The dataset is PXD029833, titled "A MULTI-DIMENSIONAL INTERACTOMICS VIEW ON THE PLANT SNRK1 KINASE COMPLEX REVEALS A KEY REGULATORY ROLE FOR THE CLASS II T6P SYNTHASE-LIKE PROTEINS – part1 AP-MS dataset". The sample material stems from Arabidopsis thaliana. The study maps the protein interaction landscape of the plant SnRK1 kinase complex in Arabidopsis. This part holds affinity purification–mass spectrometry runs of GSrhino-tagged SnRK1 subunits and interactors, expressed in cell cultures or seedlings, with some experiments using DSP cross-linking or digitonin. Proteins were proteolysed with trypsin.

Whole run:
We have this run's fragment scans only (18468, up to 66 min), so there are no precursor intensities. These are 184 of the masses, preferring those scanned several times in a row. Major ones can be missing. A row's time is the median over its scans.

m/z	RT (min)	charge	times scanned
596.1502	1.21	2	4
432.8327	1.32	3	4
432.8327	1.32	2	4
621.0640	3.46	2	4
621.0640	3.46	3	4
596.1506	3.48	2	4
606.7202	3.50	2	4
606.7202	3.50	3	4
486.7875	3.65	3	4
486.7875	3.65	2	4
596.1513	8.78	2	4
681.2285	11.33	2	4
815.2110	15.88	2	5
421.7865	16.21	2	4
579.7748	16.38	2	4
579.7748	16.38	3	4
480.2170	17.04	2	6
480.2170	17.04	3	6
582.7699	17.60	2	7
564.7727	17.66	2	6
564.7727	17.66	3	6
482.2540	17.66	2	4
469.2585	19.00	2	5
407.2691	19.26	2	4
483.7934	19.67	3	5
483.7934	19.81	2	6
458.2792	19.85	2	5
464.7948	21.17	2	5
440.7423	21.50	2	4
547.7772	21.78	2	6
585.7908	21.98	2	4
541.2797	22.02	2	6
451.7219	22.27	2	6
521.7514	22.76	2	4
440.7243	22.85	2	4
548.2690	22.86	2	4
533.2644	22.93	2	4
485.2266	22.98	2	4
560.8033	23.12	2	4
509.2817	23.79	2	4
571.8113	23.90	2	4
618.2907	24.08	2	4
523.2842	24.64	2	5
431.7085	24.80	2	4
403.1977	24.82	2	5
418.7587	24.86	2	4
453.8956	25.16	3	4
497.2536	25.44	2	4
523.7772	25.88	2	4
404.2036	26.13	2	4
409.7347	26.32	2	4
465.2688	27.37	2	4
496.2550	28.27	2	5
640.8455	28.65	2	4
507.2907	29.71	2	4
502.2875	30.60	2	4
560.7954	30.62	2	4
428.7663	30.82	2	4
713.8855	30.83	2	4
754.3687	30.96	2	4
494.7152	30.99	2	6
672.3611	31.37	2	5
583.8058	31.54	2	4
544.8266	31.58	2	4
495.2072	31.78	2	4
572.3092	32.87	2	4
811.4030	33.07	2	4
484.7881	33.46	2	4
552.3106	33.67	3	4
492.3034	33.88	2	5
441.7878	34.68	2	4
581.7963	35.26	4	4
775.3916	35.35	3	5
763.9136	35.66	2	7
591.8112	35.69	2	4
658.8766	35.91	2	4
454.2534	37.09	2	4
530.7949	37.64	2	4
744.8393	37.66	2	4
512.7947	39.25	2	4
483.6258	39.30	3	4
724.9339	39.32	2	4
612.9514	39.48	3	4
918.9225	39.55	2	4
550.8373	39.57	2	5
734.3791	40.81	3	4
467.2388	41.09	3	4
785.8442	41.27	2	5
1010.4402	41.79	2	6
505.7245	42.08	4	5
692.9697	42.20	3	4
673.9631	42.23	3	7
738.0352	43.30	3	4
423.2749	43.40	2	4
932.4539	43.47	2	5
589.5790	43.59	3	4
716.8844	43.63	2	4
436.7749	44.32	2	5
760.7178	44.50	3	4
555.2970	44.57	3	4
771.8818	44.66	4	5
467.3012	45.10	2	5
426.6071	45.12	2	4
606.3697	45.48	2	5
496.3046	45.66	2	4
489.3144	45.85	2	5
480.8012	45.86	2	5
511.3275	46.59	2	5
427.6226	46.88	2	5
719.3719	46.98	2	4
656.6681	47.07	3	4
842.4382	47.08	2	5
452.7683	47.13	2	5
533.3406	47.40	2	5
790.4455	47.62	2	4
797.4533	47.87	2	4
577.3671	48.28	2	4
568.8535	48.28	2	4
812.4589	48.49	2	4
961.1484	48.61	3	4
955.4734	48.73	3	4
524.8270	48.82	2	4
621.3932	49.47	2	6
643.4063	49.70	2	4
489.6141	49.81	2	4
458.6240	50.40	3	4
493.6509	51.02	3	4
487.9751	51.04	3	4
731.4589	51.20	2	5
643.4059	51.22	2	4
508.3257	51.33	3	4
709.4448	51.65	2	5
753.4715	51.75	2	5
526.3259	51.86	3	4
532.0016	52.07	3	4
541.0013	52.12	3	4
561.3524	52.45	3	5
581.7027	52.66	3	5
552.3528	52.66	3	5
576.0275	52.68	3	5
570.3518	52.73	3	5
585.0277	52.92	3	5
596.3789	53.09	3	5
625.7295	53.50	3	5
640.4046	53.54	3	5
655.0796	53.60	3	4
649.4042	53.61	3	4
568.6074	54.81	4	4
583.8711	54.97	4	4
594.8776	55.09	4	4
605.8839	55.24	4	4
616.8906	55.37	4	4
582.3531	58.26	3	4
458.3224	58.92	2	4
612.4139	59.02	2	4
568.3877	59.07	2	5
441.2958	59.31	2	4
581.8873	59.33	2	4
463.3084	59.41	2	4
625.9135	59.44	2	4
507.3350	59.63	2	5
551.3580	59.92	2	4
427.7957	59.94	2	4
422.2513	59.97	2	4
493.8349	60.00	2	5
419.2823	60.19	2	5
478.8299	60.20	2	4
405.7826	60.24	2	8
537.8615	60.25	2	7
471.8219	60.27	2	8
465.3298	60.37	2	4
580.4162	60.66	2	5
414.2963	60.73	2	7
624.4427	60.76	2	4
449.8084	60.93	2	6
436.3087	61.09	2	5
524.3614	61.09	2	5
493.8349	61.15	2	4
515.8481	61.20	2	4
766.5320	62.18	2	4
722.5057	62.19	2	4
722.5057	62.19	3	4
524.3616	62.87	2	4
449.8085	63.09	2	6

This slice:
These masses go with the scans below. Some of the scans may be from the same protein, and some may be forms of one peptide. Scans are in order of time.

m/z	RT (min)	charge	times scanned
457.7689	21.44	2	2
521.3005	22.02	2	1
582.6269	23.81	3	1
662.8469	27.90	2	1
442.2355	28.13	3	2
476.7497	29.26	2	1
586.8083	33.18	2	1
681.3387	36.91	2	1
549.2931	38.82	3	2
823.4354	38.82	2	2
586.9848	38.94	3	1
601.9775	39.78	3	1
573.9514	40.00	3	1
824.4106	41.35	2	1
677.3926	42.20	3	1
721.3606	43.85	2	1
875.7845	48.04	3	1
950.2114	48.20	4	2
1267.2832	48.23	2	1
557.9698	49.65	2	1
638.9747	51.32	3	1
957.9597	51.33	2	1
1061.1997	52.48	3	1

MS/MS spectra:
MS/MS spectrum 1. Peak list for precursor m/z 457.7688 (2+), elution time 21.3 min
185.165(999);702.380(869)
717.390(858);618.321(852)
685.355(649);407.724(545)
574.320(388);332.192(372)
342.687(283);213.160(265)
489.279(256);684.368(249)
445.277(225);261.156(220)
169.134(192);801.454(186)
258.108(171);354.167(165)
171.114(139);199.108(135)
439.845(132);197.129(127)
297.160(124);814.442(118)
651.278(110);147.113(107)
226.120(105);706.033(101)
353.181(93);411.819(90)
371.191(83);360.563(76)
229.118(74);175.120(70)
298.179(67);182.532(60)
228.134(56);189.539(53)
Assignments:
147.11: y_1
261.16: y_2
332.19: y_3
445.28: y_4
574.32: y_5
702.38: y_6
801.45: y_7
213.16: b_2
684.37: y_6-H2O
685.36: y_6-NH3
342.69: y_6-H2O 2+
185.17: a_2
228.13: internal-VQ
258.11: internal-QE
353.18: internal-QEI-H2O
371.19: internal-QEI
Candidate: LVQEIANK, firm, 99%
From: Ribosome biogenesis regulatory protein homolog (At2g37990, Q9SH88)
Probable co-eluting peptide: TPVENSLR/2 at m/z 458.25, with y_1 175.12, b_2 199.11, y_4 489.28, y_5 618.32, y_6 717.39, y_7 814.44

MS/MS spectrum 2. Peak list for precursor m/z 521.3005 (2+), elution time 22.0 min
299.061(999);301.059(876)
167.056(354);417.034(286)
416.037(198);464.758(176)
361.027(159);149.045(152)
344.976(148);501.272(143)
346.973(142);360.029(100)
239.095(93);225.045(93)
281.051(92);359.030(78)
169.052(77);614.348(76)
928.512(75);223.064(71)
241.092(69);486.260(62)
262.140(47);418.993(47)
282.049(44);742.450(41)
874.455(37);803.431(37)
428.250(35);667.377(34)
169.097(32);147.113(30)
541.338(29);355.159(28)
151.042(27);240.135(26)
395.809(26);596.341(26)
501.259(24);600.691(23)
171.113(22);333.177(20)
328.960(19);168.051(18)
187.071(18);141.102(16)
Assignments:
147.11: y_1
262.14: y_2
333.18: y_3
501.27: y_5
614.35: y_6
742.45: y_7
928.51: y_9
464.76: y_9 2+
171.11: b_2
428.25: b_4
541.34: b_5
596.34: y_6-H2O
Candidate: IGEKLPAADK, good, 90%
From: Heat shock 70 kDa protein 1 (HSP70-1, P22953) (or a close relative)

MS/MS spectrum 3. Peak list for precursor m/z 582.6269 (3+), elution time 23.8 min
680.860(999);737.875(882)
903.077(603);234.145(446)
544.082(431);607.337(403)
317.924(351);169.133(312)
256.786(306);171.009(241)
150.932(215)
Assignments:
234.15: y_2
680.86: y_12 2+
737.88: y_13 2+
Candidate: GDVNAEKEQTNNVLSK, tentative, 60%
From: Ribosome biogenesis regulatory protein homolog (At2g37990, Q9SH88), if the peptide is right

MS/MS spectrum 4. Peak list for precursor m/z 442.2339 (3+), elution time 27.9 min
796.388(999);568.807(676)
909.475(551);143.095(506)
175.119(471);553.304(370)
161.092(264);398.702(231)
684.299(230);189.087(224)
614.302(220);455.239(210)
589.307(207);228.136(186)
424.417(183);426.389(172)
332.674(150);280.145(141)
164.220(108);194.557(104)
Assignments:
175.12: y_1
553.30: y_4
796.39: y_6
398.70: y_6 2+
909.48: y_7
455.24: y_7 2+
568.81: y_10 2+
189.09: b_2
332.67: y_5-NH3 2+
161.09: a_2
228.14: internal-GGI
Candidate: STGGILDQSYKR, good, 90%
From: Protein OXIDATIVE STRESS 3 (OXS3, Q9LVB9)

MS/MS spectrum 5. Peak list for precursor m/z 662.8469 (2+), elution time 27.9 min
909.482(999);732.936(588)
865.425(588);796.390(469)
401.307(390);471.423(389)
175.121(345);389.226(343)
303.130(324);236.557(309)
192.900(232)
The same neutral mass as scan 4, in a different charge state and at about the same time. The peaks in common include scan 4's y_1, y_6 and y_7.
Assignments:
175.12: y_1
796.39: y_6
909.48: y_7
303.13: b_4
Candidate: STGGILDQSYKR, good, 90%
From: Protein OXIDATIVE STRESS 3 (OXS3, Q9LVB9)

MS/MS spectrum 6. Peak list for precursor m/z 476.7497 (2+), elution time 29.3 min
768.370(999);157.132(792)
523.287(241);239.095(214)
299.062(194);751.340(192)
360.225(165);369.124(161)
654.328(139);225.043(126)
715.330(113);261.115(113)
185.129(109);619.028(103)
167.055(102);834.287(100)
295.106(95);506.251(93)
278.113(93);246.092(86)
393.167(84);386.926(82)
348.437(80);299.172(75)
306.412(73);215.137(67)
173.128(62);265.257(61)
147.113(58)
Assignments:
147.11: y_1
360.23: y_3
523.29: y_4
654.33: y_5
768.37: y_6
185.13: b_2
299.17: b_3
751.34: y_6-NH3
157.13: a_2
246.09: internal-NM
278.11: internal-YN
Candidate: AINMYNVK, firm, 99%
From: Ribosome biogenesis regulatory protein homolog (At2g37990, Q9SH88)

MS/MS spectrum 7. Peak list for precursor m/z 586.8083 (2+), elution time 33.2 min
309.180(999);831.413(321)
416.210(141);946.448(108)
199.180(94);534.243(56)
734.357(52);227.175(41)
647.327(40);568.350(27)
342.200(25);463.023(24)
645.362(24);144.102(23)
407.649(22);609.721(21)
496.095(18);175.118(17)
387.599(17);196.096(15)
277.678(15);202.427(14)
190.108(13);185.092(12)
Assignments:
175.12: y_1
534.24: y_4
647.33: y_5
734.36: y_6
831.41: y_7
416.21: y_7 2+
946.45: y_8
227.18: b_2
342.20: b_3
199.18: a_2
185.09: internal-PS
Candidate: LLDPSLQC[Carbamidomethyl]AR, firm, 99%
From: Dynamin-related protein 3B (DRP3B, Q8LFT2) (or a close relative)

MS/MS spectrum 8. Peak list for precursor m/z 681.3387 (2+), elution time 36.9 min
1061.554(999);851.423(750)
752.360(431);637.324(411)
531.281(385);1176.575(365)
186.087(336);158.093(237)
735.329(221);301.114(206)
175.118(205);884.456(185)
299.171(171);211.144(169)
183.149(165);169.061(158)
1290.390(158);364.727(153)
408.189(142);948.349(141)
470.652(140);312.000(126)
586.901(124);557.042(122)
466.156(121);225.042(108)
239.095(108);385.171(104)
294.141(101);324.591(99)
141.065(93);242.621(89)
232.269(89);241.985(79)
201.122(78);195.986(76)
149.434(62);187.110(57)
Assignments:
175.12: y_1
637.32: y_5
752.36: y_6
851.42: y_7
1061.55: y_9
531.28: y_9 2+
1176.58: y_10
186.09: b_2
301.11: b_3
735.33: y_6-NH3
169.06: b_2-NH3
158.09: a_2
183.15: internal-PI-CO
211.14: internal-PI
Candidate: GQDPIVDGELYR, firm, 99%
From: Protein BOBBER 1 (BOB1, Q9LV09)

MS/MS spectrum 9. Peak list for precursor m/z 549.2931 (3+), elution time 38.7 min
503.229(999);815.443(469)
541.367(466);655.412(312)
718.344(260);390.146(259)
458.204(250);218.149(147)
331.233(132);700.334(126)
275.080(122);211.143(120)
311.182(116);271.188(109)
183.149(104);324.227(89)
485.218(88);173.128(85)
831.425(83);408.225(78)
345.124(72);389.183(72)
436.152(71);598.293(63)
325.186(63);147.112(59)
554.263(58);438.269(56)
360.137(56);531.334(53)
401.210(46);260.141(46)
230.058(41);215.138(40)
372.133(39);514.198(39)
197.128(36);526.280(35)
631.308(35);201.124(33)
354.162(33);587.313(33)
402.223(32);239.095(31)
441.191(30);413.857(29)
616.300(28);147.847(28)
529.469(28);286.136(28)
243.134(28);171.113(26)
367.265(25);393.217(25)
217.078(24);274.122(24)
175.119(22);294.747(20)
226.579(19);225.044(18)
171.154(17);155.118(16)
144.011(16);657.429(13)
Assignments:
147.11: y_1
218.15: y_2
331.23: y_3
541.37: y_5
271.19: y_5 2+
655.41: y_6
815.44: y_7
408.23: y_7 2+
260.14: b_2
389.18: b_3
631.31: b_5
718.34: b_6
831.43: b_7
201.12: y_2-NH3
700.33: b_6-H2O
183.15: internal-PI-CO
211.14: internal-PI
215.14: internal-EL-CO
243.13: internal-EL
274.12: internal-IC[Carbamidomethyl]
275.08: internal-C[Carbamidomethyl]N
324.23: internal-PII
325.19: internal-NPI
372.13: internal-C[Carbamidomethyl]NP
438.27: internal-NPII
485.22: internal-IC[Carbamidomethyl]NP
Candidate: MKELESIC[Carbamidomethyl]NPIIAK, firm, 99%
From: Heat shock 70 kDa protein 1 (HSP70-1, P22953) (or a close relative)

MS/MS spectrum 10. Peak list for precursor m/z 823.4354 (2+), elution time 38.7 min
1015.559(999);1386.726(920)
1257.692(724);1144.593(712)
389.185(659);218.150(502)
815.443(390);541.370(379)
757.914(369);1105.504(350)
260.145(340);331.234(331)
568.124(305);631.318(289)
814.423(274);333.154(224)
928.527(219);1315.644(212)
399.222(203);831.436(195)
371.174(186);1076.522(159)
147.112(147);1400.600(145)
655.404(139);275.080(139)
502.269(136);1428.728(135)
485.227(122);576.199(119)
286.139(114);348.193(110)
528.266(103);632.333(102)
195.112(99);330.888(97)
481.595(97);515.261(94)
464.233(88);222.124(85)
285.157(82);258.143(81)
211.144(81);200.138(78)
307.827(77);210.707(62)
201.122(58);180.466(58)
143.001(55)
The same neutral mass as scan 9, at another charge and at about the same time. Shared peaks include scan 9's b_5, b_7, y_1, y_2, y_3, y_5, y_6 and y_7.
Assignments:
147.11: y_1
218.15: y_2
331.23: y_3
541.37: y_5
655.40: y_6
815.44: y_7
928.53: y_8
1015.56: y_9
1144.59: y_10
1257.69: y_11
1386.73: y_12
757.91: y_13 2+
260.15: b_2
389.19: b_3
502.27: b_4
631.32: b_5
831.44: b_7
1105.50: b_9
1315.64: b_11
1428.73: b_12
200.14: y_2-H2O
201.12: y_2-NH3
371.17: b_3-H2O
814.42: prec-H2O 2+
211.14: internal-PI
258.14: internal-KE
275.08: internal-C[Carbamidomethyl]N
Candidate: MKELESIC[Carbamidomethyl]NPIIAK, firm, 99%
From: Heat shock 70 kDa protein 1 (HSP70-1, P22953) (or a close relative)

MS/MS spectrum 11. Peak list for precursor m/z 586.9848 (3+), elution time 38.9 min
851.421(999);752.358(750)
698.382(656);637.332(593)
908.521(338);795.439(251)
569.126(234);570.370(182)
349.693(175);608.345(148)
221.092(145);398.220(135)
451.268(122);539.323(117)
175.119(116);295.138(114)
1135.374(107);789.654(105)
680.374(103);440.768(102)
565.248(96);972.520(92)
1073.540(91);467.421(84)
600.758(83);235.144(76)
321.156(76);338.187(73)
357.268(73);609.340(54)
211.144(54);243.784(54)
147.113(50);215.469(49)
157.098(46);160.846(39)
Against scan 8, the neutral mass is about 397.27 Da heavier. The peaks in common include scan 8's y_1, y_5, y_6 and y_7. Shifted by that mass: that scan's b_3 to 698.38 (b_7 here).
Assignments:
175.12: y_1
338.19: y_2
451.27: y_3
637.33: y_5
752.36: y_6
851.42: y_7
157.10: b_2
698.38: b_7
349.69: b_7 2+
795.44: b_8
398.22: b_8 2+
908.52: b_9
321.16: y_2-NH3
680.37: b_7-H2O
211.14: internal-PI
Candidate: VGLKGQDPIVDGELYR, firm, 99%
From: Protein BOBBER 1 (BOB1, Q9LV09)

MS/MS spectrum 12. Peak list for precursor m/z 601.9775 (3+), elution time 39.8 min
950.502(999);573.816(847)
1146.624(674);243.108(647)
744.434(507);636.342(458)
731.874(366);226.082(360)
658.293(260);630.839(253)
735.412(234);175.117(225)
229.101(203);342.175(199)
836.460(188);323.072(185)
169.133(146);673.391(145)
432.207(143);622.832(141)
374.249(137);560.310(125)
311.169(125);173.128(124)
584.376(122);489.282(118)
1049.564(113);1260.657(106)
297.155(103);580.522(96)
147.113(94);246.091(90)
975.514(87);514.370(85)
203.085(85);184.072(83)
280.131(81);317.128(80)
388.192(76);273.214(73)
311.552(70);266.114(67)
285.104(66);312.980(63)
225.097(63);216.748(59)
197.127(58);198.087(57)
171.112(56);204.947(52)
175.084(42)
Assignments:
175.12: y_1
374.25: y_3
489.28: y_4
636.34: y_5
735.41: y_6
836.46: y_7
950.50: y_8
1049.56: y_9
1146.62: y_10
573.82: y_10 2+
1260.66: y_11
630.84: y_11 2+
731.87: y_13 2+
243.11: b_2
342.18: b_3
658.29: b_6
225.10: b_2-H2O
226.08: b_2-NH3
169.13: internal-PV-CO
171.11: internal-VA
197.13: internal-PV
203.09: internal-AM
246.09: internal-MN
311.17: internal-NPV
317.13: internal-AMN
Candidate: NQVAMNPVNTVFDAKR, firm, 99%
From: Heat shock 70 kDa protein 1 (HSP70-1, P22953) (or a close relative)

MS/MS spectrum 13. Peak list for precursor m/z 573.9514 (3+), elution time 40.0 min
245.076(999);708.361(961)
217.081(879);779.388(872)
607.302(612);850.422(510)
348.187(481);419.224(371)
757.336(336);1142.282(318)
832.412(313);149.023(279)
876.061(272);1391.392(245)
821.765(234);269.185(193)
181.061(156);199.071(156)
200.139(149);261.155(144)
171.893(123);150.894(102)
Assignments:
261.16: y_3
348.19: y_4
419.22: y_5
607.30: y_7
779.39: y_9
850.42: y_10
245.08: b_2
757.34: b_8
832.41: y_10-H2O
217.08: a_2
Candidate: DELGDVAGLAATSTASGGK, firm, 99%
From: Ribosome biogenesis regulatory protein homolog (At2g37990, Q9SH88)

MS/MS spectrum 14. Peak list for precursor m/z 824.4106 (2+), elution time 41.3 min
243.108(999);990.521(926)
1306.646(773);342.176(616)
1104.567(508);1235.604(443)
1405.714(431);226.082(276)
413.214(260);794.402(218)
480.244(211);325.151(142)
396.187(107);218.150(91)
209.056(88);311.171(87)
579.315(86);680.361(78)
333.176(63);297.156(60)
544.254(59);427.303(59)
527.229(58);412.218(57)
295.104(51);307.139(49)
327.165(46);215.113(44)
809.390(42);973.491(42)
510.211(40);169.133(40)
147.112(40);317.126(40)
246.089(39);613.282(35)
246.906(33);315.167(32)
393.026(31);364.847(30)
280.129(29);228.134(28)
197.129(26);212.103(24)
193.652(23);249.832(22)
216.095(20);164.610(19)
Compared with scan 12, this peptide measures about 156.10 Da lighter. Recurring here: that scan's b_2 and b_3. Moved by the same mass: scan 12's y_3 to 218.15 (y_2 here), y_4 to 333.18 (y_3 here), y_5 to 480.24 (y_4 here), y_6 to 579.32 (y_5 here), y_7 to 680.36 (y_6 here).
Assignments:
147.11: y_1
218.15: y_2
333.18: y_3
480.24: y_4
579.32: y_5
680.36: y_6
794.40: y_7
990.52: y_9
1104.57: y_10
1235.60: y_11
1306.65: y_12
1405.71: y_13
243.11: b_2
342.18: b_3
413.21: b_4
544.25: b_5
315.17: y_3-H2O
973.49: y_9-NH3
226.08: b_2-NH3
325.15: b_3-NH3
396.19: b_4-NH3
527.23: b_5-NH3
215.11: a_2
169.13: internal-PV-CO
197.13: internal-PV
212.10: internal-NP
216.10: internal-NT
228.13: internal-QV
246.09: internal-MN
311.17: internal-NPV
317.13: internal-AMN
412.22: internal-PVNT
Candidate: NQVAMNPVNTVFDAK, firm, 99%
From: Heat shock 70 kDa protein 1 (HSP70-1, P22953) (or a close relative)

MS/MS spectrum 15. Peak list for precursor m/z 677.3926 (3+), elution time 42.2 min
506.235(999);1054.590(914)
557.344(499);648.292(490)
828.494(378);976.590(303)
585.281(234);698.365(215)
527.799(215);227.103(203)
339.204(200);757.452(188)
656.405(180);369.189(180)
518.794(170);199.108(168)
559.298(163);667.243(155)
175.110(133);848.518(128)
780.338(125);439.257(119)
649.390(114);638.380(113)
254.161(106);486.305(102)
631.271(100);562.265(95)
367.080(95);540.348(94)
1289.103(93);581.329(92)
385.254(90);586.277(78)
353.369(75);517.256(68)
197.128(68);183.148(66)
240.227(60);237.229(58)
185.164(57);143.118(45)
Assignments:
385.25: y_3
486.31: y_4
557.34: y_5
656.41: y_6
757.45: y_7
828.49: y_8
1054.59: y_10
527.80: y_10 2+
638.38: b_6
848.52: b_8
976.59: b_9
254.16: y_2-H2O
518.79: y_10-H2O 2+
197.13: internal-PV
199.11: internal-EP-CO
227.10: internal-EP
339.20: internal-PLQ
439.26: internal-PVLE
649.39: internal-PVLEPL
Candidate: AKPVLEPLQPEATVATLPR, firm, 99%
From: Diacylglycerol O-acyltransferase 3 (DGAT3, Q9C5W0)

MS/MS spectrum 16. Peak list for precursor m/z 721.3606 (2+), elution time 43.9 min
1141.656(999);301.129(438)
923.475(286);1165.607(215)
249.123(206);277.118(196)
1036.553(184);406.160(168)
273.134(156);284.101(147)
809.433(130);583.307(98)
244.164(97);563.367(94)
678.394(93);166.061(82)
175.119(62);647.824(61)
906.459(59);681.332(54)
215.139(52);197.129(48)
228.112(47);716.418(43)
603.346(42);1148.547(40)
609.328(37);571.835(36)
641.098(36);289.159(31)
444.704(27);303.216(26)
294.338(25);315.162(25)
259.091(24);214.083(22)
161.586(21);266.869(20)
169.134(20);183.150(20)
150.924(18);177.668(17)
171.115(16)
Assignments:
303.22: y_2
563.37: y_4
678.39: y_5
809.43: y_6
923.48: y_7
1036.55: y_8
1165.61: y_9
583.31: y_9 2+
647.82: y_10 2+
277.12: b_2
406.16: b_3
906.46: y_7-NH3
249.12: a_2
259.09: internal-EE
Candidate: FEELNMDLFRK, firm, 99%
From: Heat shock 70 kDa protein 1 (HSP70-1, P22953) (or a close relative)

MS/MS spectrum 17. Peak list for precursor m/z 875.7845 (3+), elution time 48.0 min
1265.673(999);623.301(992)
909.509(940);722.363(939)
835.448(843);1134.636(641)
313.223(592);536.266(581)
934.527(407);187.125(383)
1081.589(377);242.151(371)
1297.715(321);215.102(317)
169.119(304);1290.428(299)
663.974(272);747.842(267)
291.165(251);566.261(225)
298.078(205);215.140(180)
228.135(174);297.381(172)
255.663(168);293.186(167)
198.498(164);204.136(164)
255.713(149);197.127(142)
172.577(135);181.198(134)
Assignments:
204.14: y_2
291.17: y_3
536.27: y_6
623.30: y_7
722.36: y_8
835.45: y_9
934.53: y_10
1081.59: y_11
242.15: b_3
197.13: internal-VP
228.14: internal-AGV
Candidate: LAGVPVYALSNSNEEFVLVSGTSSGK, good, 90%
From: Protein TIC 22-like, chloroplastic (TIC22L, F4J469)

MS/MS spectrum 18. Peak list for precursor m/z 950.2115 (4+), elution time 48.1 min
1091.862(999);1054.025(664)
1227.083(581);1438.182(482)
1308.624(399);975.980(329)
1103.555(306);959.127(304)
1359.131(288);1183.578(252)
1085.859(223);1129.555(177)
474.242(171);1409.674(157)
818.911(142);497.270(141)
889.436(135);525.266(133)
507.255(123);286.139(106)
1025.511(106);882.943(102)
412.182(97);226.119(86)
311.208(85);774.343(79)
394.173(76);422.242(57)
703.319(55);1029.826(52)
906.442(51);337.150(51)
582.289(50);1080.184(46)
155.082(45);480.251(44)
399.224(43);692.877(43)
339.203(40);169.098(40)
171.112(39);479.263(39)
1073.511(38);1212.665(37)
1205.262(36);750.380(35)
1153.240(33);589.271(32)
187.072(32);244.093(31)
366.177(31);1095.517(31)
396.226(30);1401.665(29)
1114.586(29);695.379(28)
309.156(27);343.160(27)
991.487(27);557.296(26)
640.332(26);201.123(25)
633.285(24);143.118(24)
Assignments:
474.24: y_4
589.27: y_5
703.32: y_6
774.34: y_7
1129.56: y_10
692.88: y_12 2+
750.38: y_13 2+
818.91: y_14 2+
882.94: y_15 2+
975.98: y_16 2+
1025.51: y_17 2+
1054.03: y_18 2+
1103.56: y_19 2+
1183.58: y_20 2+
1227.08: y_21 2+
1308.62: y_22 2+
1359.13: y_23 2+
906.44: y_23 3+
1409.67: y_24 2+
1438.18: y_25 2+
959.13: y_25 3+
1091.86: y_29 3+
1153.24: y_31 3+
889.44: y_32 4+
187.07: b_2
244.09: b_3
412.18: b_5
525.27: b_6
582.29: b_7
695.38: b_8
343.16: y_6-H2O 2+
394.17: b_5-H2O
507.26: b_6-H2O
497.27: a_6
143.12: internal-IG-CO
155.08: internal-GP
169.10: internal-PA
171.11: internal-IG
226.12: internal-GPA
286.14: internal-GID
339.20: internal-GPAI
399.22: internal-IGID
Candidate: GEGPAIGIDLGTTYSC[Carbamidomethyl]VGVWQHDRVEIIANDQGNR, firm, 99%
From: Heat shock 70 kDa protein 1 (HSP70-1, P22953) (or a close relative)

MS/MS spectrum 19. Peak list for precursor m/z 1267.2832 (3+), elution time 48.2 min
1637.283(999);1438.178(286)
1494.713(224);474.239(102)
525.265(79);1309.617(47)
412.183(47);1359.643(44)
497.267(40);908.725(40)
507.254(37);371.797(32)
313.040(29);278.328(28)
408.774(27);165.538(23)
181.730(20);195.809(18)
Assignments:
474.24: y_4
1438.18: y_25 2+
1494.71: y_26 2+
1637.28: y_29 2+
412.18: b_5
525.27: b_6
507.25: b_6-H2O
497.27: a_6
Candidate: GEGPAIGIDLGTTYSC[Carbamidomethyl]VGVWQHDRVEIIANDQGNR as its M+2 isotope, tentative, 60%
From: Heat shock 70 kDa protein 1 (HSP70-1, P22953) (or a close relative), if the peptide is right

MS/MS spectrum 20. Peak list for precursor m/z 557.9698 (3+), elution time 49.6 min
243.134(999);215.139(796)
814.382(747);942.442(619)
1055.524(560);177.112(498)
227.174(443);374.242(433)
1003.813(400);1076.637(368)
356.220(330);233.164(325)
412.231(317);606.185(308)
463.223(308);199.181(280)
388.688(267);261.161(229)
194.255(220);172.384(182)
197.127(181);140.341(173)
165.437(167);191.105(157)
Assignments:
412.23: y_3
814.38: y_6
942.44: y_7
1055.52: y_8
243.13: b_2
356.22: b_3
215.14: a_2
199.18: internal-LL-CO
227.17: internal-LL
233.16: internal-LF-CO
261.16: internal-LF
374.24: internal-LLF
Candidate: LELLFLQWSEHQK as its M+1 isotope, firm, 99%
From: Pinin/SDK/MemA protein domain-containing protein (At1g15200, A0A654E9Y9)

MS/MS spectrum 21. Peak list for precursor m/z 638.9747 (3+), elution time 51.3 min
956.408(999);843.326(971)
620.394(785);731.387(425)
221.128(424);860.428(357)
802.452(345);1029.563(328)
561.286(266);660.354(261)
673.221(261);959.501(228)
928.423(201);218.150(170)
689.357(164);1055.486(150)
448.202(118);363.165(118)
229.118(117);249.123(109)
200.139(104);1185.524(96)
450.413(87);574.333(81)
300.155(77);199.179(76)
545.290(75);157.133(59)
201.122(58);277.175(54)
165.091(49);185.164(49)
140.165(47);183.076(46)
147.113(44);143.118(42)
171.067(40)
Assignments:
147.11: y_1
218.15: y_2
448.20: y_4
561.29: y_5
660.35: y_6
731.39: y_7
860.43: y_8
959.50: y_9
673.22: b_5
843.33: b_7
956.41: b_8
1055.49: b_9
200.14: y_2-H2O
201.12: y_2-NH3
229.12: internal-DL
300.16: internal-VEA
Candidate: C[Pyro-carbamidomethyl]REEDLGLVEAVLDDAK, fair, 70%
From: V-type proton ATPase subunit E1 (VHA-E1, Q39258), if the peptide is right

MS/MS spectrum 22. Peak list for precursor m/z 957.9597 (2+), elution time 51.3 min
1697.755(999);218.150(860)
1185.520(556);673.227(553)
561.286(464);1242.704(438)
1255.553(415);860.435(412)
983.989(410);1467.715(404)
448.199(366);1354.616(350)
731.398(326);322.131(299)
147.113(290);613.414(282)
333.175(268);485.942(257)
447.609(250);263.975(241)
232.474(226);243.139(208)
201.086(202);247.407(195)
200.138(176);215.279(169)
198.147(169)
Assignments:
147.11: y_1
218.15: y_2
333.18: y_3
448.20: y_4
561.29: y_5
731.40: y_7
860.44: y_8
1242.70: y_12
673.23: b_5
1255.55: b_11
1354.62: b_12
1467.72: b_13
1697.76: b_15
200.14: y_2-H2O
201.09: internal-EA
Candidate: C[Pyro-carbamidomethyl]REEDLGLVEAVLDDAK, fair, 70%
From: V-type proton ATPase subunit E1 (VHA-E1, Q39258), if the peptide is right

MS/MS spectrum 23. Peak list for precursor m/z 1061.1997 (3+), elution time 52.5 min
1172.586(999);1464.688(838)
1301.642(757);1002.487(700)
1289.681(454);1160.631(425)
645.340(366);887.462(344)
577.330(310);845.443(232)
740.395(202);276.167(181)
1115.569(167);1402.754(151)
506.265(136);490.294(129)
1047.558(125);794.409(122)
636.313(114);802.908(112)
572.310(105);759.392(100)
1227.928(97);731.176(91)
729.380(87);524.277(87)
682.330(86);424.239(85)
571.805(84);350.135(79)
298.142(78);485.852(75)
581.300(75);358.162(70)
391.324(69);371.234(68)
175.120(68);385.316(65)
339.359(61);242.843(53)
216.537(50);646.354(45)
Assignments:
175.12: y_1
276.17: y_2
490.29: y_4
577.33: y_5
740.40: y_6
887.46: y_7
1002.49: y_8
1115.57: y_9
1172.59: y_10
1301.64: y_11
1464.69: y_12
371.23: b_3
646.35: b_6
845.44: b_8
1047.56: b_10
524.28: b_10 2+
1160.63: b_11
1289.68: b_12
645.34: b_12 2+
1402.75: b_13
759.39: b_14 2+
802.91: b_15 2+
571.81: b_11-H2O 2+
572.31: b_11-NH3 2+
794.41: b_15-NH3 2+
350.14: internal-YEG
358.16: internal-EID
Candidate: RTLSSTAQTTIEIDSLYEGIDFYSTITR, firm, 99%
From: Heat shock 70 kDa protein 1 (HSP70-1, P22953)

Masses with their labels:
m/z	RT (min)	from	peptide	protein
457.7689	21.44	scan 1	LVQEIANK	At2g37990
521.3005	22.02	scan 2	IGEKLPAADK	HSP70-1 (or a close relative)
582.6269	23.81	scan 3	GDVNAEKEQTNNVLSK (uncertain)	At2g37990, if the peptide is right
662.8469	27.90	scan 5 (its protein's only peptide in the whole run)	STGGILDQSYKR	OXS3 (rests on one peptide)
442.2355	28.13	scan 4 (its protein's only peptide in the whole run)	STGGILDQSYKR	OXS3 (rests on one peptide)
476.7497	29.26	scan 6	AINMYNVK	At2g37990
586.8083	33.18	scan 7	LLDPSLQC[Carbamidomethyl]AR	DRP3B (or a close relative)
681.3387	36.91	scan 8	GQDPIVDGELYR	BOB1
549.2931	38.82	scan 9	MKELESIC[Carbamidomethyl]NPIIAK	HSP70-1 (or a close relative)
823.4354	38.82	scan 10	MKELESIC[Carbamidomethyl]NPIIAK	HSP70-1 (or a close relative)
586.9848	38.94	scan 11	VGLKGQDPIVDGELYR	BOB1
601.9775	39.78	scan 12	NQVAMNPVNTVFDAKR	HSP70-1 (or a close relative)
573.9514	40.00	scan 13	DELGDVAGLAATSTASGGK	At2g37990
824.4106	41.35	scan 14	NQVAMNPVNTVFDAK	HSP70-1 (or a close relative)
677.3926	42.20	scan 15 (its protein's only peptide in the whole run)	AKPVLEPLQPEATVATLPR	DGAT3 (rests on one peptide)
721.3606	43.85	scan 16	FEELNMDLFRK	HSP70-1 (or a close relative)
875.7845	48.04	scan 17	LAGVPVYALSNSNEEFVLVSGTSSGK	TIC22L
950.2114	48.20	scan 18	GEGPAIGIDLGTTYSC[Carbamidomethyl]VGVWQHDRVEIIANDQGNR	HSP70-1 (or a close relative)
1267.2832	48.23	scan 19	GEGPAIGIDLGTTYSC[Carbamidomethyl]VGVWQHDRVEIIANDQGNR as its M+2 isotope (uncertain)	HSP70-1 (or a close relative), if the peptide is right
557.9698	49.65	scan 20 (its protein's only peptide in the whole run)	LELLFLQWSEHQK as its M+1 isotope	Pinin/SDK/MemA protein domain-containing protein (A0A654E9Y9) (rests on one peptide)
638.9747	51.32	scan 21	C[Pyro-carbamidomethyl]REEDLGLVEAVLDDAK (uncertain)	VHA-E1, if the peptide is right
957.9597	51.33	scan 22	C[Pyro-carbamidomethyl]REEDLGLVEAVLDDAK (uncertain)	VHA-E1, if the peptide is right
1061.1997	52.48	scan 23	RTLSSTAQTTIEIDSLYEGIDFYSTITR	HSP70-1

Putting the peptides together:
- Scans 1, 6 and 13: 3 peptides of Ribosome biogenesis regulatory protein homolog (At2g37990, Q9SH88). These scans cover residues 48-55, 208-226 and 284-291 of its 318 residues. Scan 3 may belong here too.
- Scans 2, 9, 10, 12, 14, 16, 18 and 23: 7 peptides of Heat shock 70 kDa protein 1 (HSP70-1, P22953). These scans cover residues 5-39, 60-75, 278-305, 308-318, 564-573 and 602-615 of its 651 residues. 6 of the peptides could also come from a close relative. Scan 19 may belong here too.
- Scans 8 and 11: 2 peptides of Protein BOBBER 1 (BOB1, Q9LV09). These scans cover residues 182-197 of its 304 residues.